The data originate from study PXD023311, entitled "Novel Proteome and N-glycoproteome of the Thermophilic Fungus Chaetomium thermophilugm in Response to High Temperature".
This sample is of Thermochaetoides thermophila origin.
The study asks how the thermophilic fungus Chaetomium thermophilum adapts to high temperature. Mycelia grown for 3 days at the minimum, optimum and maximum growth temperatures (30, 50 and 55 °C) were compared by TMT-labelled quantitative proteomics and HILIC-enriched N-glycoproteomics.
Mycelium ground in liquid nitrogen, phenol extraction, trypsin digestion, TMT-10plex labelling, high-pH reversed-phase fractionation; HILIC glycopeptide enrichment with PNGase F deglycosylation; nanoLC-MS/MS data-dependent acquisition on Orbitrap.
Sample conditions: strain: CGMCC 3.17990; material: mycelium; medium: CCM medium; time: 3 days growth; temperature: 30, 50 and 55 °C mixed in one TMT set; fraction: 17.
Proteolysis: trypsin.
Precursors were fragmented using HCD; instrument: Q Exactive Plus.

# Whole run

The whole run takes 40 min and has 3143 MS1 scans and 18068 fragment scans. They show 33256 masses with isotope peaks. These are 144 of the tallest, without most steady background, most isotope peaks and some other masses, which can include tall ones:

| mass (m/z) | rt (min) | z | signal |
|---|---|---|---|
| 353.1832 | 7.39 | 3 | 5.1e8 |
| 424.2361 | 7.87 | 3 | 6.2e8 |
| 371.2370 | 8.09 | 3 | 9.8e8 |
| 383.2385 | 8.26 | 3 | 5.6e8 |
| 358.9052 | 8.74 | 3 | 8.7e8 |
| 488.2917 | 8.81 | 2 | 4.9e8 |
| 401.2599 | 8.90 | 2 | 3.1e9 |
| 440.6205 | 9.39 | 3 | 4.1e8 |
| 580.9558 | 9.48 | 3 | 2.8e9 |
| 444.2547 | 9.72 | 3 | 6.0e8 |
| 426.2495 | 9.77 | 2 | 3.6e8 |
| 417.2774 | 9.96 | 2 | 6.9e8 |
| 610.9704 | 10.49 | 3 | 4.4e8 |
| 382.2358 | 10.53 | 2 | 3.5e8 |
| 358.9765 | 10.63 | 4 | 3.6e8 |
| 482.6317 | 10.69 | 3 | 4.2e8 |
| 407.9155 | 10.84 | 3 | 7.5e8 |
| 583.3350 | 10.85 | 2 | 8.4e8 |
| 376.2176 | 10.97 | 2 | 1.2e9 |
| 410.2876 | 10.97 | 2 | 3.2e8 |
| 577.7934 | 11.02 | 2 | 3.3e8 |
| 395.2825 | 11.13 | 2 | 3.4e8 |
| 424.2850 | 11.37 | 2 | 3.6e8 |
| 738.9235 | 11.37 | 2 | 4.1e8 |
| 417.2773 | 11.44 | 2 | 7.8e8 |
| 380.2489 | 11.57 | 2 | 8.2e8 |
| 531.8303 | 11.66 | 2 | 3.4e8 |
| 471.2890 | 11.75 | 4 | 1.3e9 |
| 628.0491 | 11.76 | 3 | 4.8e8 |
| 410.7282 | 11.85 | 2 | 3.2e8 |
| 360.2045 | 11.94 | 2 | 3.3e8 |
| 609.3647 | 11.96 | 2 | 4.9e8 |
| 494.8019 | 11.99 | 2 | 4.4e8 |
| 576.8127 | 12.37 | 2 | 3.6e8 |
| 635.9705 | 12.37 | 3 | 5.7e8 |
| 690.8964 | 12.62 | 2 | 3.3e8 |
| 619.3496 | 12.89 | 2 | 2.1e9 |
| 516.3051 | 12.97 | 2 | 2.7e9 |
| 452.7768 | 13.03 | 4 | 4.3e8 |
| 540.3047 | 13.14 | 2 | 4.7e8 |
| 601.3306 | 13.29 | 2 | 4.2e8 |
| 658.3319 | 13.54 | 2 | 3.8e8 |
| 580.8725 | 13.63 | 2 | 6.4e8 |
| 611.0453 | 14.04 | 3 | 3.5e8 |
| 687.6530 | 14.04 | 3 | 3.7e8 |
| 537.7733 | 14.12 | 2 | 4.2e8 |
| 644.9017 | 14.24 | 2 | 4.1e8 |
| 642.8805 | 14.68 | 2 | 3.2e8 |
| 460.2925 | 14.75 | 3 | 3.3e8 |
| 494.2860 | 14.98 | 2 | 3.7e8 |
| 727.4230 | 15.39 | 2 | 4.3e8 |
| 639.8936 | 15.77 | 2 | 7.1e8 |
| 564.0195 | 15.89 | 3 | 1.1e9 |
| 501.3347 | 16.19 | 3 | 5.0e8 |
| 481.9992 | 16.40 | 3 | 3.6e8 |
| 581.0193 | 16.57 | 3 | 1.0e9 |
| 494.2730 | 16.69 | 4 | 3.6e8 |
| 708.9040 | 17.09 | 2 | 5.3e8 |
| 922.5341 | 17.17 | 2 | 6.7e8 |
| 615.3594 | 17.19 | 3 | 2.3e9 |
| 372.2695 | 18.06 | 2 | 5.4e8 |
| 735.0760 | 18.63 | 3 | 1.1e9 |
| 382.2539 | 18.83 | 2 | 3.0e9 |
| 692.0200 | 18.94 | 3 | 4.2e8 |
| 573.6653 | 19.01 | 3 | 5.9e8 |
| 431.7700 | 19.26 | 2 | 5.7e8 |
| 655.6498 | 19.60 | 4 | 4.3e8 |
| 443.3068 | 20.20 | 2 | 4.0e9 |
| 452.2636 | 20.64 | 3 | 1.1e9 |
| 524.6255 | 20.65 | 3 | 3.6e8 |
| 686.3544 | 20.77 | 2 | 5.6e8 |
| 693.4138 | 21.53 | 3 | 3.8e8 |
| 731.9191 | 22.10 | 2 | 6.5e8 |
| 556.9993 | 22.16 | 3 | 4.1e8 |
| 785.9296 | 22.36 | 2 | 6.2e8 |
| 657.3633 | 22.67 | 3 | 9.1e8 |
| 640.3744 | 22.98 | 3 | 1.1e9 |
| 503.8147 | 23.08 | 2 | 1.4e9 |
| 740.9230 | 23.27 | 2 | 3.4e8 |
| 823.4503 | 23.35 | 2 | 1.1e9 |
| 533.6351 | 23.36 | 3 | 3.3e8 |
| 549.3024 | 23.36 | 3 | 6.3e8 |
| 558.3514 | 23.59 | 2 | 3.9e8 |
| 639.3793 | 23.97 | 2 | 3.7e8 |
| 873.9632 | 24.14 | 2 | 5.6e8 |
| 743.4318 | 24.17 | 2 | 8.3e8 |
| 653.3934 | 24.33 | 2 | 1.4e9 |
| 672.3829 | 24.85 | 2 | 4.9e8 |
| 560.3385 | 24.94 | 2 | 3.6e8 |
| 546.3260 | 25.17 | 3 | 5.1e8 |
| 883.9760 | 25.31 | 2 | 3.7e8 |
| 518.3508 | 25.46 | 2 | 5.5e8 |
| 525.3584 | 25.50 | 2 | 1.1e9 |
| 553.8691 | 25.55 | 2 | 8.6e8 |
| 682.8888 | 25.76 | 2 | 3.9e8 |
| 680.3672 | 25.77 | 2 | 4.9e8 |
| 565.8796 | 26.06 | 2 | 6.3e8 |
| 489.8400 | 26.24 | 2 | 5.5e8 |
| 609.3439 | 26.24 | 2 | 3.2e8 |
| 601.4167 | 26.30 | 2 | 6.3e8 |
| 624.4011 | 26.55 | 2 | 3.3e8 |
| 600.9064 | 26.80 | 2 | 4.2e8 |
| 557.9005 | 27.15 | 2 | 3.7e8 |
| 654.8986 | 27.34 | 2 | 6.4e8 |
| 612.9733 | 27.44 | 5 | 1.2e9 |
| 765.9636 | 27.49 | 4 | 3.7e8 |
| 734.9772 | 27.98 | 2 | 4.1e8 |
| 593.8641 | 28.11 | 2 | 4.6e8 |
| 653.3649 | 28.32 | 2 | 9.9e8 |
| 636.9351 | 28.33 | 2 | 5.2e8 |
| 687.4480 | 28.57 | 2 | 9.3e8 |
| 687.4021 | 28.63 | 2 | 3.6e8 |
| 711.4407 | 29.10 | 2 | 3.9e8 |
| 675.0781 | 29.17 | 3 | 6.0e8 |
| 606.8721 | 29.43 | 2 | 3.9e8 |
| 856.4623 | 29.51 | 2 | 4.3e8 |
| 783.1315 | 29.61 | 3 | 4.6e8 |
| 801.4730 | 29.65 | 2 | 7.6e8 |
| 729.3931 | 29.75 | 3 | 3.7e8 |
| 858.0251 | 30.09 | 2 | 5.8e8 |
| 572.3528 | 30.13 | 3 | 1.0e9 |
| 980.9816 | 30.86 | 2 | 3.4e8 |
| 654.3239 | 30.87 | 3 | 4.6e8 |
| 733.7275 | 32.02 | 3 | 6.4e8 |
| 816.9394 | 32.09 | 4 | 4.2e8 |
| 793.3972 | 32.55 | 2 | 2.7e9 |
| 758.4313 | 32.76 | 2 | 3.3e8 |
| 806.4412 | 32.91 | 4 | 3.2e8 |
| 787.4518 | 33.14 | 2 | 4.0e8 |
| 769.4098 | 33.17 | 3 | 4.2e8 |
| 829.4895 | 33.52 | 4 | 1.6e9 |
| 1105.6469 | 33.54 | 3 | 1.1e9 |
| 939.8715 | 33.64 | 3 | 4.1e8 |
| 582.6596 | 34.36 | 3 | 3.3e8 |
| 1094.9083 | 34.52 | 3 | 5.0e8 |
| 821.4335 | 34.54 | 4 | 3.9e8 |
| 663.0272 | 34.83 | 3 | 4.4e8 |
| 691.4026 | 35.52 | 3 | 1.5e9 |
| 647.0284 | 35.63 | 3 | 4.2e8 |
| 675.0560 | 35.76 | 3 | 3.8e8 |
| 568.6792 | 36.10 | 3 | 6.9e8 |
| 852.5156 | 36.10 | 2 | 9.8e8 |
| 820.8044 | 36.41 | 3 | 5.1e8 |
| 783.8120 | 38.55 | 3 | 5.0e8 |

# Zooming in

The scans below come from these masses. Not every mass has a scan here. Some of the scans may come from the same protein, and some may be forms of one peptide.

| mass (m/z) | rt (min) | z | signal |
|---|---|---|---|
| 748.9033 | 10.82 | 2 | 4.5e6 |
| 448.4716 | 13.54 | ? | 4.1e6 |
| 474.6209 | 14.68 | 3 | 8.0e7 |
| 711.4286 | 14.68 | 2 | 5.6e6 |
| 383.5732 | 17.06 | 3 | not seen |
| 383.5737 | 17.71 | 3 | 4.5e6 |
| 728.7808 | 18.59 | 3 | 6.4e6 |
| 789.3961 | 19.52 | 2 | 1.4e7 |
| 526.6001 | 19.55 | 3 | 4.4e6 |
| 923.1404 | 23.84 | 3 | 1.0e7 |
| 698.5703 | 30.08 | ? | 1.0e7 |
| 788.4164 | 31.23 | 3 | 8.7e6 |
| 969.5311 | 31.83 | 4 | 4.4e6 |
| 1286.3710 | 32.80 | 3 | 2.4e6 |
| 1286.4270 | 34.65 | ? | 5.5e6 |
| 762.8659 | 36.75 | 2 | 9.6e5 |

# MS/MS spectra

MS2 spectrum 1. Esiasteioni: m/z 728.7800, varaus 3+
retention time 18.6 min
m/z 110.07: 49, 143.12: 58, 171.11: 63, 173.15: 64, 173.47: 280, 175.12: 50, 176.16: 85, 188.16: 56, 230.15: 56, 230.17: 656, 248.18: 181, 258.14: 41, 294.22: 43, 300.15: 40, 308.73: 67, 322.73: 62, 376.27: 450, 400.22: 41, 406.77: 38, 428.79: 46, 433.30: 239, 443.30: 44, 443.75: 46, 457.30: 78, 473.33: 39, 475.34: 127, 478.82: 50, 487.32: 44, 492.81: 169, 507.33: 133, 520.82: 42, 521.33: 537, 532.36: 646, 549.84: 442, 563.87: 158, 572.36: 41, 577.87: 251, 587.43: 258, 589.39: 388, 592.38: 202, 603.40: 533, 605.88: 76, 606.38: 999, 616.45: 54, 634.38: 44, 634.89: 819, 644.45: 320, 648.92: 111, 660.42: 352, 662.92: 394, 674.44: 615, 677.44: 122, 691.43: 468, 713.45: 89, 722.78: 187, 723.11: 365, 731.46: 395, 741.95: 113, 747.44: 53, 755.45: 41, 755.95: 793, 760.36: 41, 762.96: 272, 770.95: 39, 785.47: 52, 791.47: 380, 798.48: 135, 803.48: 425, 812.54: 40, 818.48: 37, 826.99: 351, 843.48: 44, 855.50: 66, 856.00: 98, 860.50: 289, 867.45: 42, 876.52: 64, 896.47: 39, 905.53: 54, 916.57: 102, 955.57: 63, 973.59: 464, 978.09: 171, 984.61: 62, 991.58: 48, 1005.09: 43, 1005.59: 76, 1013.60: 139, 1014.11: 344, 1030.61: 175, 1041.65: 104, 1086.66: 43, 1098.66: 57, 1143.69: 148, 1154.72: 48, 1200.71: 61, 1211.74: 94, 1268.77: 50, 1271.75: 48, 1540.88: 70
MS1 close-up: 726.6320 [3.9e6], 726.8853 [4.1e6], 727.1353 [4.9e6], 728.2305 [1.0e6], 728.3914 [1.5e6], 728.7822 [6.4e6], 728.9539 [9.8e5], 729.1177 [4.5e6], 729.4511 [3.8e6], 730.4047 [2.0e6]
Possible peptides: unknown

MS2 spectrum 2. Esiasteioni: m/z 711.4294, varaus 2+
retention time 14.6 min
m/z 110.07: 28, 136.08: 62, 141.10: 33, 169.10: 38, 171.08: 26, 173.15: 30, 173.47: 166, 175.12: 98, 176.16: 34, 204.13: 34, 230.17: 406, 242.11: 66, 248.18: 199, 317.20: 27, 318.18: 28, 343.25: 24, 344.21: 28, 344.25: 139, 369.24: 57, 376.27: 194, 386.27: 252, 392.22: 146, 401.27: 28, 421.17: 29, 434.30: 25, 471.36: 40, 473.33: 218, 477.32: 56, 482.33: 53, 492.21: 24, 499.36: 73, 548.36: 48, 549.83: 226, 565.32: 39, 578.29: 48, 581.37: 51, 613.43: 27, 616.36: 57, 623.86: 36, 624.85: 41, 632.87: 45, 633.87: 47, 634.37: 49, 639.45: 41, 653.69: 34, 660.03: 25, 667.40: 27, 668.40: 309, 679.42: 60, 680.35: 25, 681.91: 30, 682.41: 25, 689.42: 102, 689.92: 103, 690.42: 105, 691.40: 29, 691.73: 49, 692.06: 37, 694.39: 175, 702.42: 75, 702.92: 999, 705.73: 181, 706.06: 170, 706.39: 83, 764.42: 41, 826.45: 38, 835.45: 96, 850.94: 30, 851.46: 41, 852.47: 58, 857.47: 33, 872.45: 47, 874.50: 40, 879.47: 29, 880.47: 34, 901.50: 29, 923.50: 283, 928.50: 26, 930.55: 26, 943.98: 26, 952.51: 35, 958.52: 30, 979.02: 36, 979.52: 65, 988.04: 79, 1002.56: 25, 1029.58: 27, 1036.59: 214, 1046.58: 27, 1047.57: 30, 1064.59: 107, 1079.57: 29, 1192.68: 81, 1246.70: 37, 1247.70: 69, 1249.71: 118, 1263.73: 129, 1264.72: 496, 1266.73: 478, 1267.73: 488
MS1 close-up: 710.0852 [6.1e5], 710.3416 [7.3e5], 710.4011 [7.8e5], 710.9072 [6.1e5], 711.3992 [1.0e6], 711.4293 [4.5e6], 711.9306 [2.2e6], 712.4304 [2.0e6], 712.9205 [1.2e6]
Possible peptides:
  [+229.1629]-RLPDYATK[+229.1629] (confidence 0.98)
Labelled peaks: 136.08 (immonium Y); 230.17 (intact tag); 376.27 (y1); 386.27 (b1); 471.36 (a2); 477.32 (y2); 482.33 (b2-17); 499.36 (b2); 548.36 (y3); 702.42 (p-18^2+); 702.92 (p-17^2+); 826.45 (y5); 857.47 (b5-17); 874.50 (b5); 923.50 (y6); 928.50 (b6-17); 1036.59 (y7); 1046.58 (b7)

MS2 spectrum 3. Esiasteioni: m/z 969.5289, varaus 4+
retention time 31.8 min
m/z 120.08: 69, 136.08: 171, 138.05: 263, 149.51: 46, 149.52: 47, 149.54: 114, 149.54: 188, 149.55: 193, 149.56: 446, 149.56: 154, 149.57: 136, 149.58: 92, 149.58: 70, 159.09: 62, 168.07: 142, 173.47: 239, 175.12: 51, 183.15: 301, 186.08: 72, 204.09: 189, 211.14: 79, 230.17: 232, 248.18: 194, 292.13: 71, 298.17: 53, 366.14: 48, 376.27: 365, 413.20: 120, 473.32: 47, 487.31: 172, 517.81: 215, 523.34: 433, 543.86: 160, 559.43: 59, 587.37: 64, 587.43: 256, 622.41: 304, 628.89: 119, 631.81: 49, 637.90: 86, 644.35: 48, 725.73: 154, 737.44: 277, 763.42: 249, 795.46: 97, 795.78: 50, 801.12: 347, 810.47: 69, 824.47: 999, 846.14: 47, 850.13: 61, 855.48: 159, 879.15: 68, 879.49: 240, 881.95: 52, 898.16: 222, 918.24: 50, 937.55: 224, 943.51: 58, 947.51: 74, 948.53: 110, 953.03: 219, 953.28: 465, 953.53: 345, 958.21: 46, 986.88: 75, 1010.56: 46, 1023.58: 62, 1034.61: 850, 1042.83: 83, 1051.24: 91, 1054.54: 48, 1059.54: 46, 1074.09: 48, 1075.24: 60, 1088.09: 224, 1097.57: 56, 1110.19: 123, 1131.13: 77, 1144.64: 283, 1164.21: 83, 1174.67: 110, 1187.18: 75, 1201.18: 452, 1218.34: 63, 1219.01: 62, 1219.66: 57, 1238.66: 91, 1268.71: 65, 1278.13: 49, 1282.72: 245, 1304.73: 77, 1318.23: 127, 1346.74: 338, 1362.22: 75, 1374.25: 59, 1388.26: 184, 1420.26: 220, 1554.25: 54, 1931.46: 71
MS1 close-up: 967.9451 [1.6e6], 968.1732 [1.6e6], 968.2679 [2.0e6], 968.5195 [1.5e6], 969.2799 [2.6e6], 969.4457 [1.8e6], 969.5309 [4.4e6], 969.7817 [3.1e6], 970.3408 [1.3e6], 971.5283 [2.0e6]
Possible peptides:
  [+229.1629]-K[+229.1629]PAAFISTISDDRGQELLYAGM[+15.9949]PISDVFK[+229.1629] as its M+2 isotope (confidence 0.99)
Labelled peaks: 120.08 (immonium F); 136.08 (immonium Y); 183.15 (int(PI-28)); 211.14 (int(PI)); 230.17 (intact tag); 292.13 (int(YAG)); 298.17 (int(PIS)); 376.27 (y1); 413.20 (int(PISD)); 487.31 (b5^2+); 517.81 (y7^2+); 523.34 (y2); 543.86 (b6^2+); 559.43 (a1); 587.37 (b7^2+); 587.43 (b1); 622.41 (y3); 628.89 (b8-18^2+); 637.90 (b8^2+); 725.73 (b16^3+); 737.44 (y4); 763.42 (b17^3+); 795.46 (b11^2+); 801.12 (b18^3+); 824.47 (y5); 855.48 (b19^3+); 879.15 (b20^3+); 879.49 (b20^3+ isotope); 898.16 (b21^3+); 937.55 (y6); 953.03 (p-64^4+); 953.28 (p-64^4+ isotope); 953.53 (p-64^4+ 2nd isotope); 1023.58 (b15^2+); 1034.61 (y7); 1088.09 (b16^2+); 1144.64 (b17^2+); 1174.67 (y9-64); 1201.18 (b18^2+); 1238.66 (y9); 1282.72 (b19^2+); 1318.23 (b20^2+); 1346.74 (b21^2+); 1420.26 (b22^2+)

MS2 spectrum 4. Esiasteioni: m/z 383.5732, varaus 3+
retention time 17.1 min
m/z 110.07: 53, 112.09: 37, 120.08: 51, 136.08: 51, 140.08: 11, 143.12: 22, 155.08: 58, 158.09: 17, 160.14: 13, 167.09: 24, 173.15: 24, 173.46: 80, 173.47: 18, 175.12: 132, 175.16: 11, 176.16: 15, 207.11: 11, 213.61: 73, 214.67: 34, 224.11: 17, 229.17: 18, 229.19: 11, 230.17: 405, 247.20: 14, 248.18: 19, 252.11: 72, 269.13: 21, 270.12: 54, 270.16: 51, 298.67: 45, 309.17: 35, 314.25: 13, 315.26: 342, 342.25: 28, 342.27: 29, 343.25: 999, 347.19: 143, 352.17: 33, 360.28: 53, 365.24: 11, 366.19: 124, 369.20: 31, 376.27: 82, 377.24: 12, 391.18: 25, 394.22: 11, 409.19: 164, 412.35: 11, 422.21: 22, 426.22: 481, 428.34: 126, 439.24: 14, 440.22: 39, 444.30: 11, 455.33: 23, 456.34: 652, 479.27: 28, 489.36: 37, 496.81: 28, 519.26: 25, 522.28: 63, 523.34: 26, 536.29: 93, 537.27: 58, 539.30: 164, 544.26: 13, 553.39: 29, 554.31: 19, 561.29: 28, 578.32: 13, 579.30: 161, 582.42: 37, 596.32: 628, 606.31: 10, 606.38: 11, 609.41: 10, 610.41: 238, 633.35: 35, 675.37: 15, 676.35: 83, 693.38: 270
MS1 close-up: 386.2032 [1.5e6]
Possible peptides:
  [+229.1629]-LIPGIGH[+57.0215]R (confidence 0.90)
Labelled peaks: 110.07 (immonium H); 112.09 (immonium R-17); 155.08 (int(PG)); 158.09 (y1-17); 175.12 (y1); 213.61 (y3^2+); 224.11 (int(GH[+57.0215]-28)); 230.17 (intact tag); 252.11 (int(GH[+57.0215])); 270.16 (y4^2+); 298.67 (y5^2+); 315.26 (a1); 343.25 (b1); 347.19 (y6^2+); 352.17 (y2-17); 369.20 (y2); 409.19 (y3-17); 422.21 (int(GIGH[+57.0215])); 426.22 (y3); 428.34 (a2); 456.34 (b2); 519.26 (int(PGIGH[+57.0215])); 522.28 (y4-17); 539.30 (y4); 553.39 (b3); 579.30 (y5-17); 582.42 (a4); 596.32 (y5); 610.41 (b4); 676.35 (y6-17); 693.38 (y6)

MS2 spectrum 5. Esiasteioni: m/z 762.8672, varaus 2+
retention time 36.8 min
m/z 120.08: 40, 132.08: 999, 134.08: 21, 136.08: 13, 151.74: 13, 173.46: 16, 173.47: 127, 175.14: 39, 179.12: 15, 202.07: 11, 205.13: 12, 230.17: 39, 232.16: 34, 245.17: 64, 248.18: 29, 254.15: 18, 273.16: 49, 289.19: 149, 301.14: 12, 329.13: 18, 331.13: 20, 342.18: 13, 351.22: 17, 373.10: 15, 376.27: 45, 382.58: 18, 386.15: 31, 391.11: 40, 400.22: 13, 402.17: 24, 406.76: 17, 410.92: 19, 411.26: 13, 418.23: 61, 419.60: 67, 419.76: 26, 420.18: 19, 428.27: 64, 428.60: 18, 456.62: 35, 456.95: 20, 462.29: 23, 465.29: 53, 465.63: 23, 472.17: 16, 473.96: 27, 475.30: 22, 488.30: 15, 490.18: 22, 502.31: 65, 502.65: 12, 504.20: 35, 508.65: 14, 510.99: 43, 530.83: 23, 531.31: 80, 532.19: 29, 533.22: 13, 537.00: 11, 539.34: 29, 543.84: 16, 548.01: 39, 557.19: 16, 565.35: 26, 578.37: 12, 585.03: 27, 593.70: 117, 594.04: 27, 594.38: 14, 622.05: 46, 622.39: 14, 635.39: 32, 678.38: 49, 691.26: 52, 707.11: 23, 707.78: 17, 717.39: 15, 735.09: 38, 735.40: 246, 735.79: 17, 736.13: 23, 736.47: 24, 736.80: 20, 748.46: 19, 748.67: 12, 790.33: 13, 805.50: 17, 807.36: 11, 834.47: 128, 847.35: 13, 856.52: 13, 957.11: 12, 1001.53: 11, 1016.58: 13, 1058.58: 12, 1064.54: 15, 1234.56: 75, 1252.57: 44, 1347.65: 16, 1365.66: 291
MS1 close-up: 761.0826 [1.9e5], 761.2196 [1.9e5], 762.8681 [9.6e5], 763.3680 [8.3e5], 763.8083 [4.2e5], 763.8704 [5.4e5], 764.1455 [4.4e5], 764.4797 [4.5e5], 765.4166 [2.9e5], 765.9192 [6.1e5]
Possible peptides: unidentified

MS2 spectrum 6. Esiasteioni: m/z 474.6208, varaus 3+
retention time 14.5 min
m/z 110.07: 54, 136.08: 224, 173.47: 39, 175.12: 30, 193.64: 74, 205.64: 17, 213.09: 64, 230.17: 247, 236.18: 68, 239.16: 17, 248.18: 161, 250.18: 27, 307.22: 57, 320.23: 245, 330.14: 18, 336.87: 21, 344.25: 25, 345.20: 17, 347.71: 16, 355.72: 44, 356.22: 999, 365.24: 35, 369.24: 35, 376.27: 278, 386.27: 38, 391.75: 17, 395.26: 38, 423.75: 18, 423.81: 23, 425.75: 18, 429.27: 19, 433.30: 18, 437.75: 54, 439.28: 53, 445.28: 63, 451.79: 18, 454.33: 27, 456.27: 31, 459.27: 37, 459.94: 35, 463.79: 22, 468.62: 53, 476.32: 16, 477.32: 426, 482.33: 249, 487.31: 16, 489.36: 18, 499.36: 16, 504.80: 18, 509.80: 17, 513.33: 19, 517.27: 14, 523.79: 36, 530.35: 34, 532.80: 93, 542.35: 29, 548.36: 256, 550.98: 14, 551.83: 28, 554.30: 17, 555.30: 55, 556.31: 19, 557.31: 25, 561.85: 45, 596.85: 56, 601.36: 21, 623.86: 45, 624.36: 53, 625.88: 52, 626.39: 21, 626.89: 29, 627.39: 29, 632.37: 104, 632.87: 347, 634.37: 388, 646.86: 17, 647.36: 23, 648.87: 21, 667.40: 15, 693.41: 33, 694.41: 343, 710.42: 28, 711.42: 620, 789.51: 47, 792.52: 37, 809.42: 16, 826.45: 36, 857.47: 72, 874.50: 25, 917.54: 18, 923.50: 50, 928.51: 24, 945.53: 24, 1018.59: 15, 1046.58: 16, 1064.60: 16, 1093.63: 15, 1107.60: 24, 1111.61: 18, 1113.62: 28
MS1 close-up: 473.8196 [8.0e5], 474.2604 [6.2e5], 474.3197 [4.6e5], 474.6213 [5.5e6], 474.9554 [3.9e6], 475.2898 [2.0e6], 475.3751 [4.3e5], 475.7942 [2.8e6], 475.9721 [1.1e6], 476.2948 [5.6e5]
Same neutral mass as scan 2, in a different charge state and at about the same time. The peaks in common include that scan's b2, b5, b7, y1, y2, y3, y5 and y6.
Possible peptides:
  [+229.1629]-RLPDYATK[+229.1629] (confidence 0.99)
Labelled peaks: 136.08 (immonium Y); 193.64 (b1^2+); 213.09 (int(PD)); 230.17 (intact tag); 239.16 (y2^2+); 250.18 (b2^2+); 347.71 (b4-17^2+); 356.22 (b4^2+); 376.27 (y1); 386.27 (b1); 437.75 (b5^2+); 468.62 (p-18^3+); 477.32 (y2); 482.33 (b2-17); 499.36 (b2); 523.79 (b7^2+); 530.35 (y3-18); 548.36 (y3); 693.41 (y4-18); 694.41 (b4-17); 711.42 (p^2+); 809.42 (y5-17); 826.45 (y5); 857.47 (b5-17); 874.50 (b5); 917.54 (a6); 923.50 (y6); 928.51 (b6-17); 945.53 (b6); 1018.59 (a7); 1046.58 (b7)

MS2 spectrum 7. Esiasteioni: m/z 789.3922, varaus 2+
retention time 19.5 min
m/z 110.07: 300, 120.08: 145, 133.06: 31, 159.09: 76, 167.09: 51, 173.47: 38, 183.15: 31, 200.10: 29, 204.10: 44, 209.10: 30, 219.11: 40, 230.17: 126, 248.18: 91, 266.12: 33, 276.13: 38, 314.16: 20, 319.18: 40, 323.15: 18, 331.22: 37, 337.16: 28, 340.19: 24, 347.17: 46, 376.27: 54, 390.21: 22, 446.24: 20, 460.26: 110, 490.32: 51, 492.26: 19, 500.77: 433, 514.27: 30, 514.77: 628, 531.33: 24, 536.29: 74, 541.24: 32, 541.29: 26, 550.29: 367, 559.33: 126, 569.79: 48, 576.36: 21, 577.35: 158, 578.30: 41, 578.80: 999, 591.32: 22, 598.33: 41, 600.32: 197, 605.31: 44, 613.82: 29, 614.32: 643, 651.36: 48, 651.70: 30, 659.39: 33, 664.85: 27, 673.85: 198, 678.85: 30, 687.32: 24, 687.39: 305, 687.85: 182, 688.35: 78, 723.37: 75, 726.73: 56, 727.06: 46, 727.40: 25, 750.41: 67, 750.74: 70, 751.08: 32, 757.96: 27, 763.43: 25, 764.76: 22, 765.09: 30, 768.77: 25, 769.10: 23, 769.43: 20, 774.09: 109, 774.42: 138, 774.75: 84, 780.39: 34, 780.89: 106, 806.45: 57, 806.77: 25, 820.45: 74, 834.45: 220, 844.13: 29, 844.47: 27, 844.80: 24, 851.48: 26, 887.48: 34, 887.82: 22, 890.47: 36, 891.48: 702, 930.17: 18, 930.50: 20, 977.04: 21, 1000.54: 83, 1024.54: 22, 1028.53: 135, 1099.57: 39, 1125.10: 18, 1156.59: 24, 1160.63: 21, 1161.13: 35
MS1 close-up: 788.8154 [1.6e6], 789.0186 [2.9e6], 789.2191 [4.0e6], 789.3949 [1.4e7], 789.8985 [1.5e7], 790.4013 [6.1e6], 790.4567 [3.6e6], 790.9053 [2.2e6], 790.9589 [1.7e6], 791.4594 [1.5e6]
Possible peptides:
  [+229.1629]-TEVQFGHAGAFAN (confidence 0.90)
Labelled peaks: 110.07 (immonium H); 120.08 (immonium F); 133.06 (y1); 200.10 (int(AGA)); 204.10 (y2); 209.10 (int(HA)); 219.11 (int(AF)); 230.17 (intact tag); 266.12 (int(GHA)); 276.13 (int(QF)); 323.15 (int(GHAG)); 331.22 (b1); 337.16 (int(HAGA)); 347.17 (int(AGAF)); 460.26 (b2); 514.77 (b7^2+); 531.33 (a3); 550.29 (b8^2+); 559.33 (b3); 569.79 (b9-18^2+); 578.80 (b9^2+); 605.31 (b10-18^2+); 614.32 (b10^2+); 659.39 (a4); 678.85 (b11-18^2+); 687.32 (y7); 687.39 (b4); 687.85 (b11^2+); 723.37 (b12^2+); 780.39 (p-18^2+); 780.89 (p-17^2+); 806.45 (a5); 834.45 (b5); 891.48 (b6); 1000.54 (a7); 1028.53 (b7); 1099.57 (b8); 1156.59 (b9)

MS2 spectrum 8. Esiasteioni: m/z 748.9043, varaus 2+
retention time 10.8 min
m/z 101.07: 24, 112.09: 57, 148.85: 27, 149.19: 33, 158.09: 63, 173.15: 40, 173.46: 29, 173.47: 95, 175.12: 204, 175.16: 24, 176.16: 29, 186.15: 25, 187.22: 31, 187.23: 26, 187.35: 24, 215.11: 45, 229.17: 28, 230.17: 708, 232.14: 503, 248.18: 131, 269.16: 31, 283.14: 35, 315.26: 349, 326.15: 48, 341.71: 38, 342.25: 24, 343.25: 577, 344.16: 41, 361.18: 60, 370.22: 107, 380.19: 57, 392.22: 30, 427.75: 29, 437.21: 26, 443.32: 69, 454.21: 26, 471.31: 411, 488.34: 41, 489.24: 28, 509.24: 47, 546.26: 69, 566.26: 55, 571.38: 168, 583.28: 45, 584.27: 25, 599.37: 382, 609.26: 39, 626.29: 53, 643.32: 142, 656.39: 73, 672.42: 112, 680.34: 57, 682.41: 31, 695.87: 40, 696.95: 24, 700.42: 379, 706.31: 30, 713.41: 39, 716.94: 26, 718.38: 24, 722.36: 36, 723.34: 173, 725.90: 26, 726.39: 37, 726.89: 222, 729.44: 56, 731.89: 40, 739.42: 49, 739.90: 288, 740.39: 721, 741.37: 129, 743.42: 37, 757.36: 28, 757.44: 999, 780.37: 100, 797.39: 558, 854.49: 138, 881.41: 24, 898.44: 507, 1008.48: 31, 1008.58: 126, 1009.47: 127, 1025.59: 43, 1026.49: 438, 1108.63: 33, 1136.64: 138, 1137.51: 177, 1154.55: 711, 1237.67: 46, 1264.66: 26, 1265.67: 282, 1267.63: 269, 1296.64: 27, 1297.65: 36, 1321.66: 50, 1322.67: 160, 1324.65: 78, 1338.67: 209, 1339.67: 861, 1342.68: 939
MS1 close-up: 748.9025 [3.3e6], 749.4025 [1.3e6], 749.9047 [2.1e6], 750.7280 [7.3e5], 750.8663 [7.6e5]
Possible peptides:
  [+229.1629]-LQQTGPPGQEGR (confidence 0.99)
Labelled peaks: 101.07 (immonium Q); 112.09 (immonium R-17); 158.09 (y1-17); 175.12 (y1); 215.11 (y2-17); 230.17 (intact tag); 232.14 (y2); 283.14 (int(PGQ)); 315.26 (a1); 343.25 (b1); 344.16 (y3-17); 361.18 (y3); 380.19 (int(PPGQ)); 443.32 (a2); 471.31 (b2); 489.24 (y4); 509.24 (int(PPGQE)); 546.26 (y5); 566.26 (int(PPGQEG)); 571.38 (a3); 599.37 (b3); 626.29 (y6-17); 643.32 (y6); 672.42 (a4); 682.41 (b4-18); 700.42 (b4); 722.36 (y7-18); 723.34 (y7-17); 729.44 (a5); 739.42 (b5-18); 739.90 (p-18^2+); 740.39 (p-17^2+); 757.44 (b5); 780.37 (y8-17); 797.39 (y8); 854.49 (b6); 881.41 (y9-17); 898.44 (y9); 1008.48 (y10-18); 1009.47 (y10-17); 1026.49 (y10); 1154.55 (y11); 1237.67 (a10); 1265.67 (b10)

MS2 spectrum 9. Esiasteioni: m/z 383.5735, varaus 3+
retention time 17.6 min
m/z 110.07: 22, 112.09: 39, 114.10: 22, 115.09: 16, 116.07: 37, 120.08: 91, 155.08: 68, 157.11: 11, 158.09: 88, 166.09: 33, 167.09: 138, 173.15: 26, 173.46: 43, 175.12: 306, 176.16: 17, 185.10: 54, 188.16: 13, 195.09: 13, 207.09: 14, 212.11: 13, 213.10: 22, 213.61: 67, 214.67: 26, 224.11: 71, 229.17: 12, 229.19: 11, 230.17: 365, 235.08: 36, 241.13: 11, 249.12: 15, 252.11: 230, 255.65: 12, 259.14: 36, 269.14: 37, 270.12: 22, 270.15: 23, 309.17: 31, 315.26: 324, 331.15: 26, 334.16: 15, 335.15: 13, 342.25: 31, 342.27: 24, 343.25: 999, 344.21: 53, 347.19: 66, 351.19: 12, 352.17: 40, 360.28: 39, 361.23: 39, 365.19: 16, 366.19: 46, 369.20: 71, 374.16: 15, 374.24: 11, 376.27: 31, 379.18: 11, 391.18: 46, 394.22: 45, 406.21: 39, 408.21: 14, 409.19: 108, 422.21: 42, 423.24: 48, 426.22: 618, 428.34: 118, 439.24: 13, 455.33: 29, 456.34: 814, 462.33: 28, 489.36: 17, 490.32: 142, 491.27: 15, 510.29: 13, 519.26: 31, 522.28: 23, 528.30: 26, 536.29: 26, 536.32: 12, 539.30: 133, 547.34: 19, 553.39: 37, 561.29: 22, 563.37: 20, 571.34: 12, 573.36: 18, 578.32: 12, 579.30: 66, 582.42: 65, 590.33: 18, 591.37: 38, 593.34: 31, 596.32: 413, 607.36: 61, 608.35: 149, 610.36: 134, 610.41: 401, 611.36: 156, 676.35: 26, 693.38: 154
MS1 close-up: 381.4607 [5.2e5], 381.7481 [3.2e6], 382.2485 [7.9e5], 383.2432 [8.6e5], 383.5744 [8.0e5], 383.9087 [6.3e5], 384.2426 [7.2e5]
Same precursor as scan 4. Shared peaks include scan 4's y2, y3, y3^2+, y4, y4^2+, y5, y6 and y6^2+.
Possible peptides:
  [+229.1629]-LIPGIGH[+57.0215]R (confidence 0.90)
Labelled peaks: 110.07 (immonium H); 112.09 (immonium R-17); 155.08 (int(PG)); 157.11 (y1-18); 158.09 (y1-17); 175.12 (y1); 185.10 (y2^2+); 213.61 (y3^2+); 224.11 (int(GH[+57.0215]-28)); 230.17 (intact tag); 252.11 (int(GH[+57.0215])); 270.15 (y4^2+); 315.26 (a1); 343.25 (b1); 347.19 (y6^2+); 351.19 (y2-18); 352.17 (y2-17); 365.19 (int(IGH[+57.0215])); 369.20 (y2); 408.21 (y3-18); 409.19 (y3-17); 422.21 (int(GIGH[+57.0215])); 426.22 (y3); 428.34 (a2); 456.34 (b2); 519.26 (int(PGIGH[+57.0215])); 522.28 (y4-17); 539.30 (y4); 553.39 (b3); 579.30 (y5-17); 582.42 (a4); 596.32 (y5); 610.41 (b4); 676.35 (y6-17); 693.38 (y6)

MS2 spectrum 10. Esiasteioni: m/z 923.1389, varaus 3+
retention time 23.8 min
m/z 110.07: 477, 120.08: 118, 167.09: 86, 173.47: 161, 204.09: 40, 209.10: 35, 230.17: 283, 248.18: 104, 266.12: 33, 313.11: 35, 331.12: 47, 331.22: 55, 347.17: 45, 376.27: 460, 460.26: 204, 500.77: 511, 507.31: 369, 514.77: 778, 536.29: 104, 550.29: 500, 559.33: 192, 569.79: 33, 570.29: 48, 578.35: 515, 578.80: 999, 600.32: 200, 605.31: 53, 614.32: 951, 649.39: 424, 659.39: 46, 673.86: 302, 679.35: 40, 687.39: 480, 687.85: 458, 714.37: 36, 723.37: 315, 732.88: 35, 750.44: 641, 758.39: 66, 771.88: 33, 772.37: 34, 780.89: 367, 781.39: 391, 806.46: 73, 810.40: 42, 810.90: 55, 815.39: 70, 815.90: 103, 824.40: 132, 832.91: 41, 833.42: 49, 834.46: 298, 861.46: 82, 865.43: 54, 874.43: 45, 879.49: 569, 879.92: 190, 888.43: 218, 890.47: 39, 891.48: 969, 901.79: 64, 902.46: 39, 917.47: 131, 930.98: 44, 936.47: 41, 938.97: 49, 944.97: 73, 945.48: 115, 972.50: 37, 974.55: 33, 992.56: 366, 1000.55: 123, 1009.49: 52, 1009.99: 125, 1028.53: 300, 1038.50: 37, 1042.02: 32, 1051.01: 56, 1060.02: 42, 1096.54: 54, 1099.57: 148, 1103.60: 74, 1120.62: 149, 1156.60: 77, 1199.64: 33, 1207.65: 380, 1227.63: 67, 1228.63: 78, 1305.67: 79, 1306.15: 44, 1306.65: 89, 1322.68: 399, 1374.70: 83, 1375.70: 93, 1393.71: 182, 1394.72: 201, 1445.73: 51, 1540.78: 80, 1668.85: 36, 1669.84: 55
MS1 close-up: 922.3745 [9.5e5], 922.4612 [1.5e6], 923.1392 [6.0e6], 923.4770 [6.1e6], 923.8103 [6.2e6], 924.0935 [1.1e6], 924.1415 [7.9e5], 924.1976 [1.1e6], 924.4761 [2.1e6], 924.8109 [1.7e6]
Compared with scan 7, this peptide measures about 1189.63 Da heavier. The peaks in common include that scan's b7^2+, b8, b8^2+, b9, b9^2+, b10^2+, b11^2+ and b12^2+. Shifted by that mass: scan 7's y1 to 1322.68 (y10 here), y2 to 1393.71 (y11 here).
Possible peptides:
  [+229.1629]-TEVQFGHAGAFAN[+0.9840]SQLETAAMK[+229.1629] (confidence 0.99)
Labelled peaks: 110.07 (immonium H); 120.08 (immonium F); 209.10 (int(HA)); 230.17 (intact tag); 266.12 (int(GHA)); 313.11 (int(N[+0.9840]SQ-18)); 331.12 (int(N[+0.9840]SQ)); 331.22 (b1); 347.17 (int(AGAF)); 376.27 (y1); 460.26 (b2); 507.31 (y2); 514.77 (b7^2+); 550.29 (b8^2+); 559.33 (b3); 569.79 (b9-18^2+); 570.29 (b9-17^2+); 578.35 (y3); 578.80 (b9^2+); 605.31 (b10-18^2+); 614.32 (b10^2+); 649.39 (y4); 659.39 (a4); 687.39 (b4); 687.85 (b11^2+); 714.37 (b12-18^2+); 723.37 (b12^2+); 750.44 (y5); 771.88 (b13-18^2+); 772.37 (b13-17^2+); 780.89 (b13^2+); 781.39 (b13^2+ isotope); 806.46 (a5); 815.39 (b14-18^2+); 815.90 (b14-18^2+ isotope); 824.40 (b14^2+); 834.46 (b5); 861.46 (y6-18); 879.49 (y6); 888.43 (b15^2+); 891.48 (b6); 917.47 (p-17^3+); 936.47 (b16-17^2+); 938.97 (y16^2+); 944.97 (b16^2+); 945.48 (b16^2+ isotope); 974.55 (y7-18); 992.56 (y7); 1009.49 (b17^2+); 1028.53 (b7); 1051.01 (b18-18^2+); 1060.02 (b18^2+); 1096.54 (y19-17^2+); 1099.57 (b8); 1103.60 (y8-17); 1120.62 (y8); 1156.60 (b9); 1199.64 (a10); 1207.65 (y9); 1227.63 (b10); 1228.63 (b10 isotope); 1322.68 (y10); 1374.70 (b11); 1375.70 (y11-18); 1393.71 (y11); 1394.72 (y11 isotope); 1445.73 (b12); 1540.78 (y12); 1668.85 (y14); 1669.84 (y14 isotope)

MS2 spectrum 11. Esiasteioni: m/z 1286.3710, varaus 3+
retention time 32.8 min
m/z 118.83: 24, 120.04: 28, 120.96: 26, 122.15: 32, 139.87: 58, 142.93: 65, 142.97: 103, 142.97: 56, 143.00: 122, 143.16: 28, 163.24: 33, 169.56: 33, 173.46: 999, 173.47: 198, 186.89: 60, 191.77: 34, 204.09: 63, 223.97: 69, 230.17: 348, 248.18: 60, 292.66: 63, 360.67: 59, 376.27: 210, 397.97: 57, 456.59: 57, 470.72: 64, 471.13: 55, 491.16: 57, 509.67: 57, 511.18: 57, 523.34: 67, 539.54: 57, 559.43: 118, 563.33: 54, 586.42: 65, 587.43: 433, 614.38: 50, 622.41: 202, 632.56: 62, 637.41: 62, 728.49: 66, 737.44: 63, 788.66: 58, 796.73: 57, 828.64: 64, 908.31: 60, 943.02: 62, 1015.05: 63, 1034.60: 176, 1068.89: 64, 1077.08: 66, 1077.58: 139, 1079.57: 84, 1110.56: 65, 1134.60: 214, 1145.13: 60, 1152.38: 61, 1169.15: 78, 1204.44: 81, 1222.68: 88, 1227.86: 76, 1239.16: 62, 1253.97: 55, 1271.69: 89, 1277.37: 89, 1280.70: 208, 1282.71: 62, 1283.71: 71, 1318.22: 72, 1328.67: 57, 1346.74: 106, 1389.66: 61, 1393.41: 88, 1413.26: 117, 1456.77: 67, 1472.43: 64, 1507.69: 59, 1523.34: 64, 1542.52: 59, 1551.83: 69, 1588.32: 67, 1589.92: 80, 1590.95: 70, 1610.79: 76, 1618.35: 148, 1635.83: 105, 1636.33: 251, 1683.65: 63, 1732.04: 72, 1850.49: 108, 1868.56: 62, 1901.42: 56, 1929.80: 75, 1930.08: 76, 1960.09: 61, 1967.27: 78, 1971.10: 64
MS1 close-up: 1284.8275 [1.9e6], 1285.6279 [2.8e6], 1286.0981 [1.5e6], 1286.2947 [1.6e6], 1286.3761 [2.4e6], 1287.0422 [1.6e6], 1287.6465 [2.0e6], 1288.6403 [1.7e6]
Possible peptides:
  [+229.1629]-K[+229.1629]PAAFISTISDDRGQELLYAGMPISDVFK[+229.1629] (confidence 0.90)
Labelled peaks: 230.17 (intact tag); 376.27 (y1); 523.34 (y2); 559.43 (a1); 587.43 (b1); 622.41 (y3); 737.44 (y4); 1015.05 (b15-17^2+); 1034.60 (y7); 1077.08 (y17^2+); 1077.58 (y17^2+ isotope); 1079.57 (b16-17^2+); 1134.60 (y18^2+); 1222.68 (y9); 1280.70 (p-17^3+); 1282.71 (b19^2+); 1318.22 (b20^2+); 1346.74 (b21^2+); 1456.77 (y11); 1551.83 (y26^2+); 1589.92 (b11); 1618.35 (b26^2+); 1635.83 (y28^2+); 1636.33 (y28^2+ isotope)

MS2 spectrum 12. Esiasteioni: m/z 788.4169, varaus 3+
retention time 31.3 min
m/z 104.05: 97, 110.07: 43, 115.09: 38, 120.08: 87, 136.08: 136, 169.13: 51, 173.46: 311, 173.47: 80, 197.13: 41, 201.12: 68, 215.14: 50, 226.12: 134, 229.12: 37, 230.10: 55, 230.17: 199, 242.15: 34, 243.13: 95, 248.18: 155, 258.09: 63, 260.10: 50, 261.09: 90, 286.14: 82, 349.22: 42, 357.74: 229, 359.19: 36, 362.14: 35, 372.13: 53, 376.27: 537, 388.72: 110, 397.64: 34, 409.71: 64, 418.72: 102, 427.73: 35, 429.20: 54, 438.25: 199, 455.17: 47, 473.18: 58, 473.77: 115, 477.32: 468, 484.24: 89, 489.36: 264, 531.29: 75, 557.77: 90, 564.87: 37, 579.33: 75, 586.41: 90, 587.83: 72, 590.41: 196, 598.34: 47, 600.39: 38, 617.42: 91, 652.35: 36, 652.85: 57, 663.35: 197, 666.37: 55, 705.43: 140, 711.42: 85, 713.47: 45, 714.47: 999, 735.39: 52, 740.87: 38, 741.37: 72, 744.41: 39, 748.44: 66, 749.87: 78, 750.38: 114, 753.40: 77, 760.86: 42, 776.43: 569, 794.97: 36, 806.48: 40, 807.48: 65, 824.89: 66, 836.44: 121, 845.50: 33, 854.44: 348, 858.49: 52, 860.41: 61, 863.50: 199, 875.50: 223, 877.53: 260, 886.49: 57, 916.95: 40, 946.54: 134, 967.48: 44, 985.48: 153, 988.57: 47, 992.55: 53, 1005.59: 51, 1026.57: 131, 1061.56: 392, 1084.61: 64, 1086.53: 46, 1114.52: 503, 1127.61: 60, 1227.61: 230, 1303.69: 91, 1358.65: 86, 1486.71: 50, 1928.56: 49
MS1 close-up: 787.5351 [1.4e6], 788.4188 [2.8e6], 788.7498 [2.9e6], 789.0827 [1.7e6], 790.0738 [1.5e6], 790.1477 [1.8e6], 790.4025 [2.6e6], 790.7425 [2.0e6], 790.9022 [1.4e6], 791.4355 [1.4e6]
Possible peptides:
  [+229.1629]-SVYSSTMELMQYPQIK[+229.1629] (confidence 0.99)
Labelled peaks: 104.05 (immonium M); 136.08 (immonium Y); 230.17 (intact tag); 349.22 (y4-17^2+); 357.74 (y4^2+); 362.14 (int(TME)); 376.27 (y1); 489.36 (y2); 579.33 (b3); 600.39 (y3-17); 617.42 (y3); 666.37 (b4); 714.47 (y4); 735.39 (b5-18); 753.40 (b5); 836.44 (b6-18); 854.44 (b6); 877.53 (y5); 967.48 (b7-18); 985.48 (b7); 988.57 (y6-17); 1005.59 (y6); 1086.53 (a8); 1114.52 (b8); 1227.61 (b9); 1358.65 (b10); 1486.71 (b11)

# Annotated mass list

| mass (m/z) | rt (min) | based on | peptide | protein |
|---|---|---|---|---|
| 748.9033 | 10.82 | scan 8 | [+229.1629]-LQQTGPPGQEGR | ATP citrate synthase (G0S246) |
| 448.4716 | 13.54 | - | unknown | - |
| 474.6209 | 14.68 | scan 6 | [+229.1629]-RLPDYATK[+229.1629] | ATP citrate synthase (G0S246) |
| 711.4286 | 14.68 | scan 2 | [+229.1629]-RLPDYATK[+229.1629] | ATP citrate synthase (G0S246) |
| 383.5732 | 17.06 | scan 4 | [+229.1629]-LIPGIGH[+57.0215]R | ATP citrate synthase (G0S246) |
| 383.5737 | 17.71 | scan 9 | [+229.1629]-LIPGIGH[+57.0215]R | ATP citrate synthase (G0S246) |
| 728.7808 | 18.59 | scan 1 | unknown | - |
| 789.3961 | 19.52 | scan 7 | [+229.1629]-TEVQFGHAGAFAN | ATP citrate synthase (G0S246) |
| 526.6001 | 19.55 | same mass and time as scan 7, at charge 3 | [+229.1629]-TEVQFGHAGAFAN | ATP citrate synthase (G0S246) |
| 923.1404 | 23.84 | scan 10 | [+229.1629]-TEVQFGHAGAFAN[+0.9840]SQLETAAMK[+229.1629] | ATP citrate synthase (G0S246) |
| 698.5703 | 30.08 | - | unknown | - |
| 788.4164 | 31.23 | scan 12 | [+229.1629]-SVYSSTMELMQYPQIK[+229.1629] | ATP citrate synthase (G0S246) |
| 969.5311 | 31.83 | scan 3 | [+229.1629]-K[+229.1629]PAAFISTISDDRGQELLYAGM[+15.9949]PISDVFK[+229.1629] as its M+2 isotope | ATP citrate synthase (G0S246) |
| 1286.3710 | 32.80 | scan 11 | [+229.1629]-K[+229.1629]PAAFISTISDDRGQELLYAGMPISDVFK[+229.1629] | ATP citrate synthase (G0S246) |
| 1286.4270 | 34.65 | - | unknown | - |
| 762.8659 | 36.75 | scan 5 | unknown | - |

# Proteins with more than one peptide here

- Scans 2, 3, 4, 6, 7, 8, 9, 10, 11 and 12: 7 peptides of ATP citrate synthase (CTHT_0015950, G0S246, Chaetomium thermophilum). These scans cover residues 122-137, 299-320, 381-409, 426-433, 514-521 and 643-654 of its 659 residues.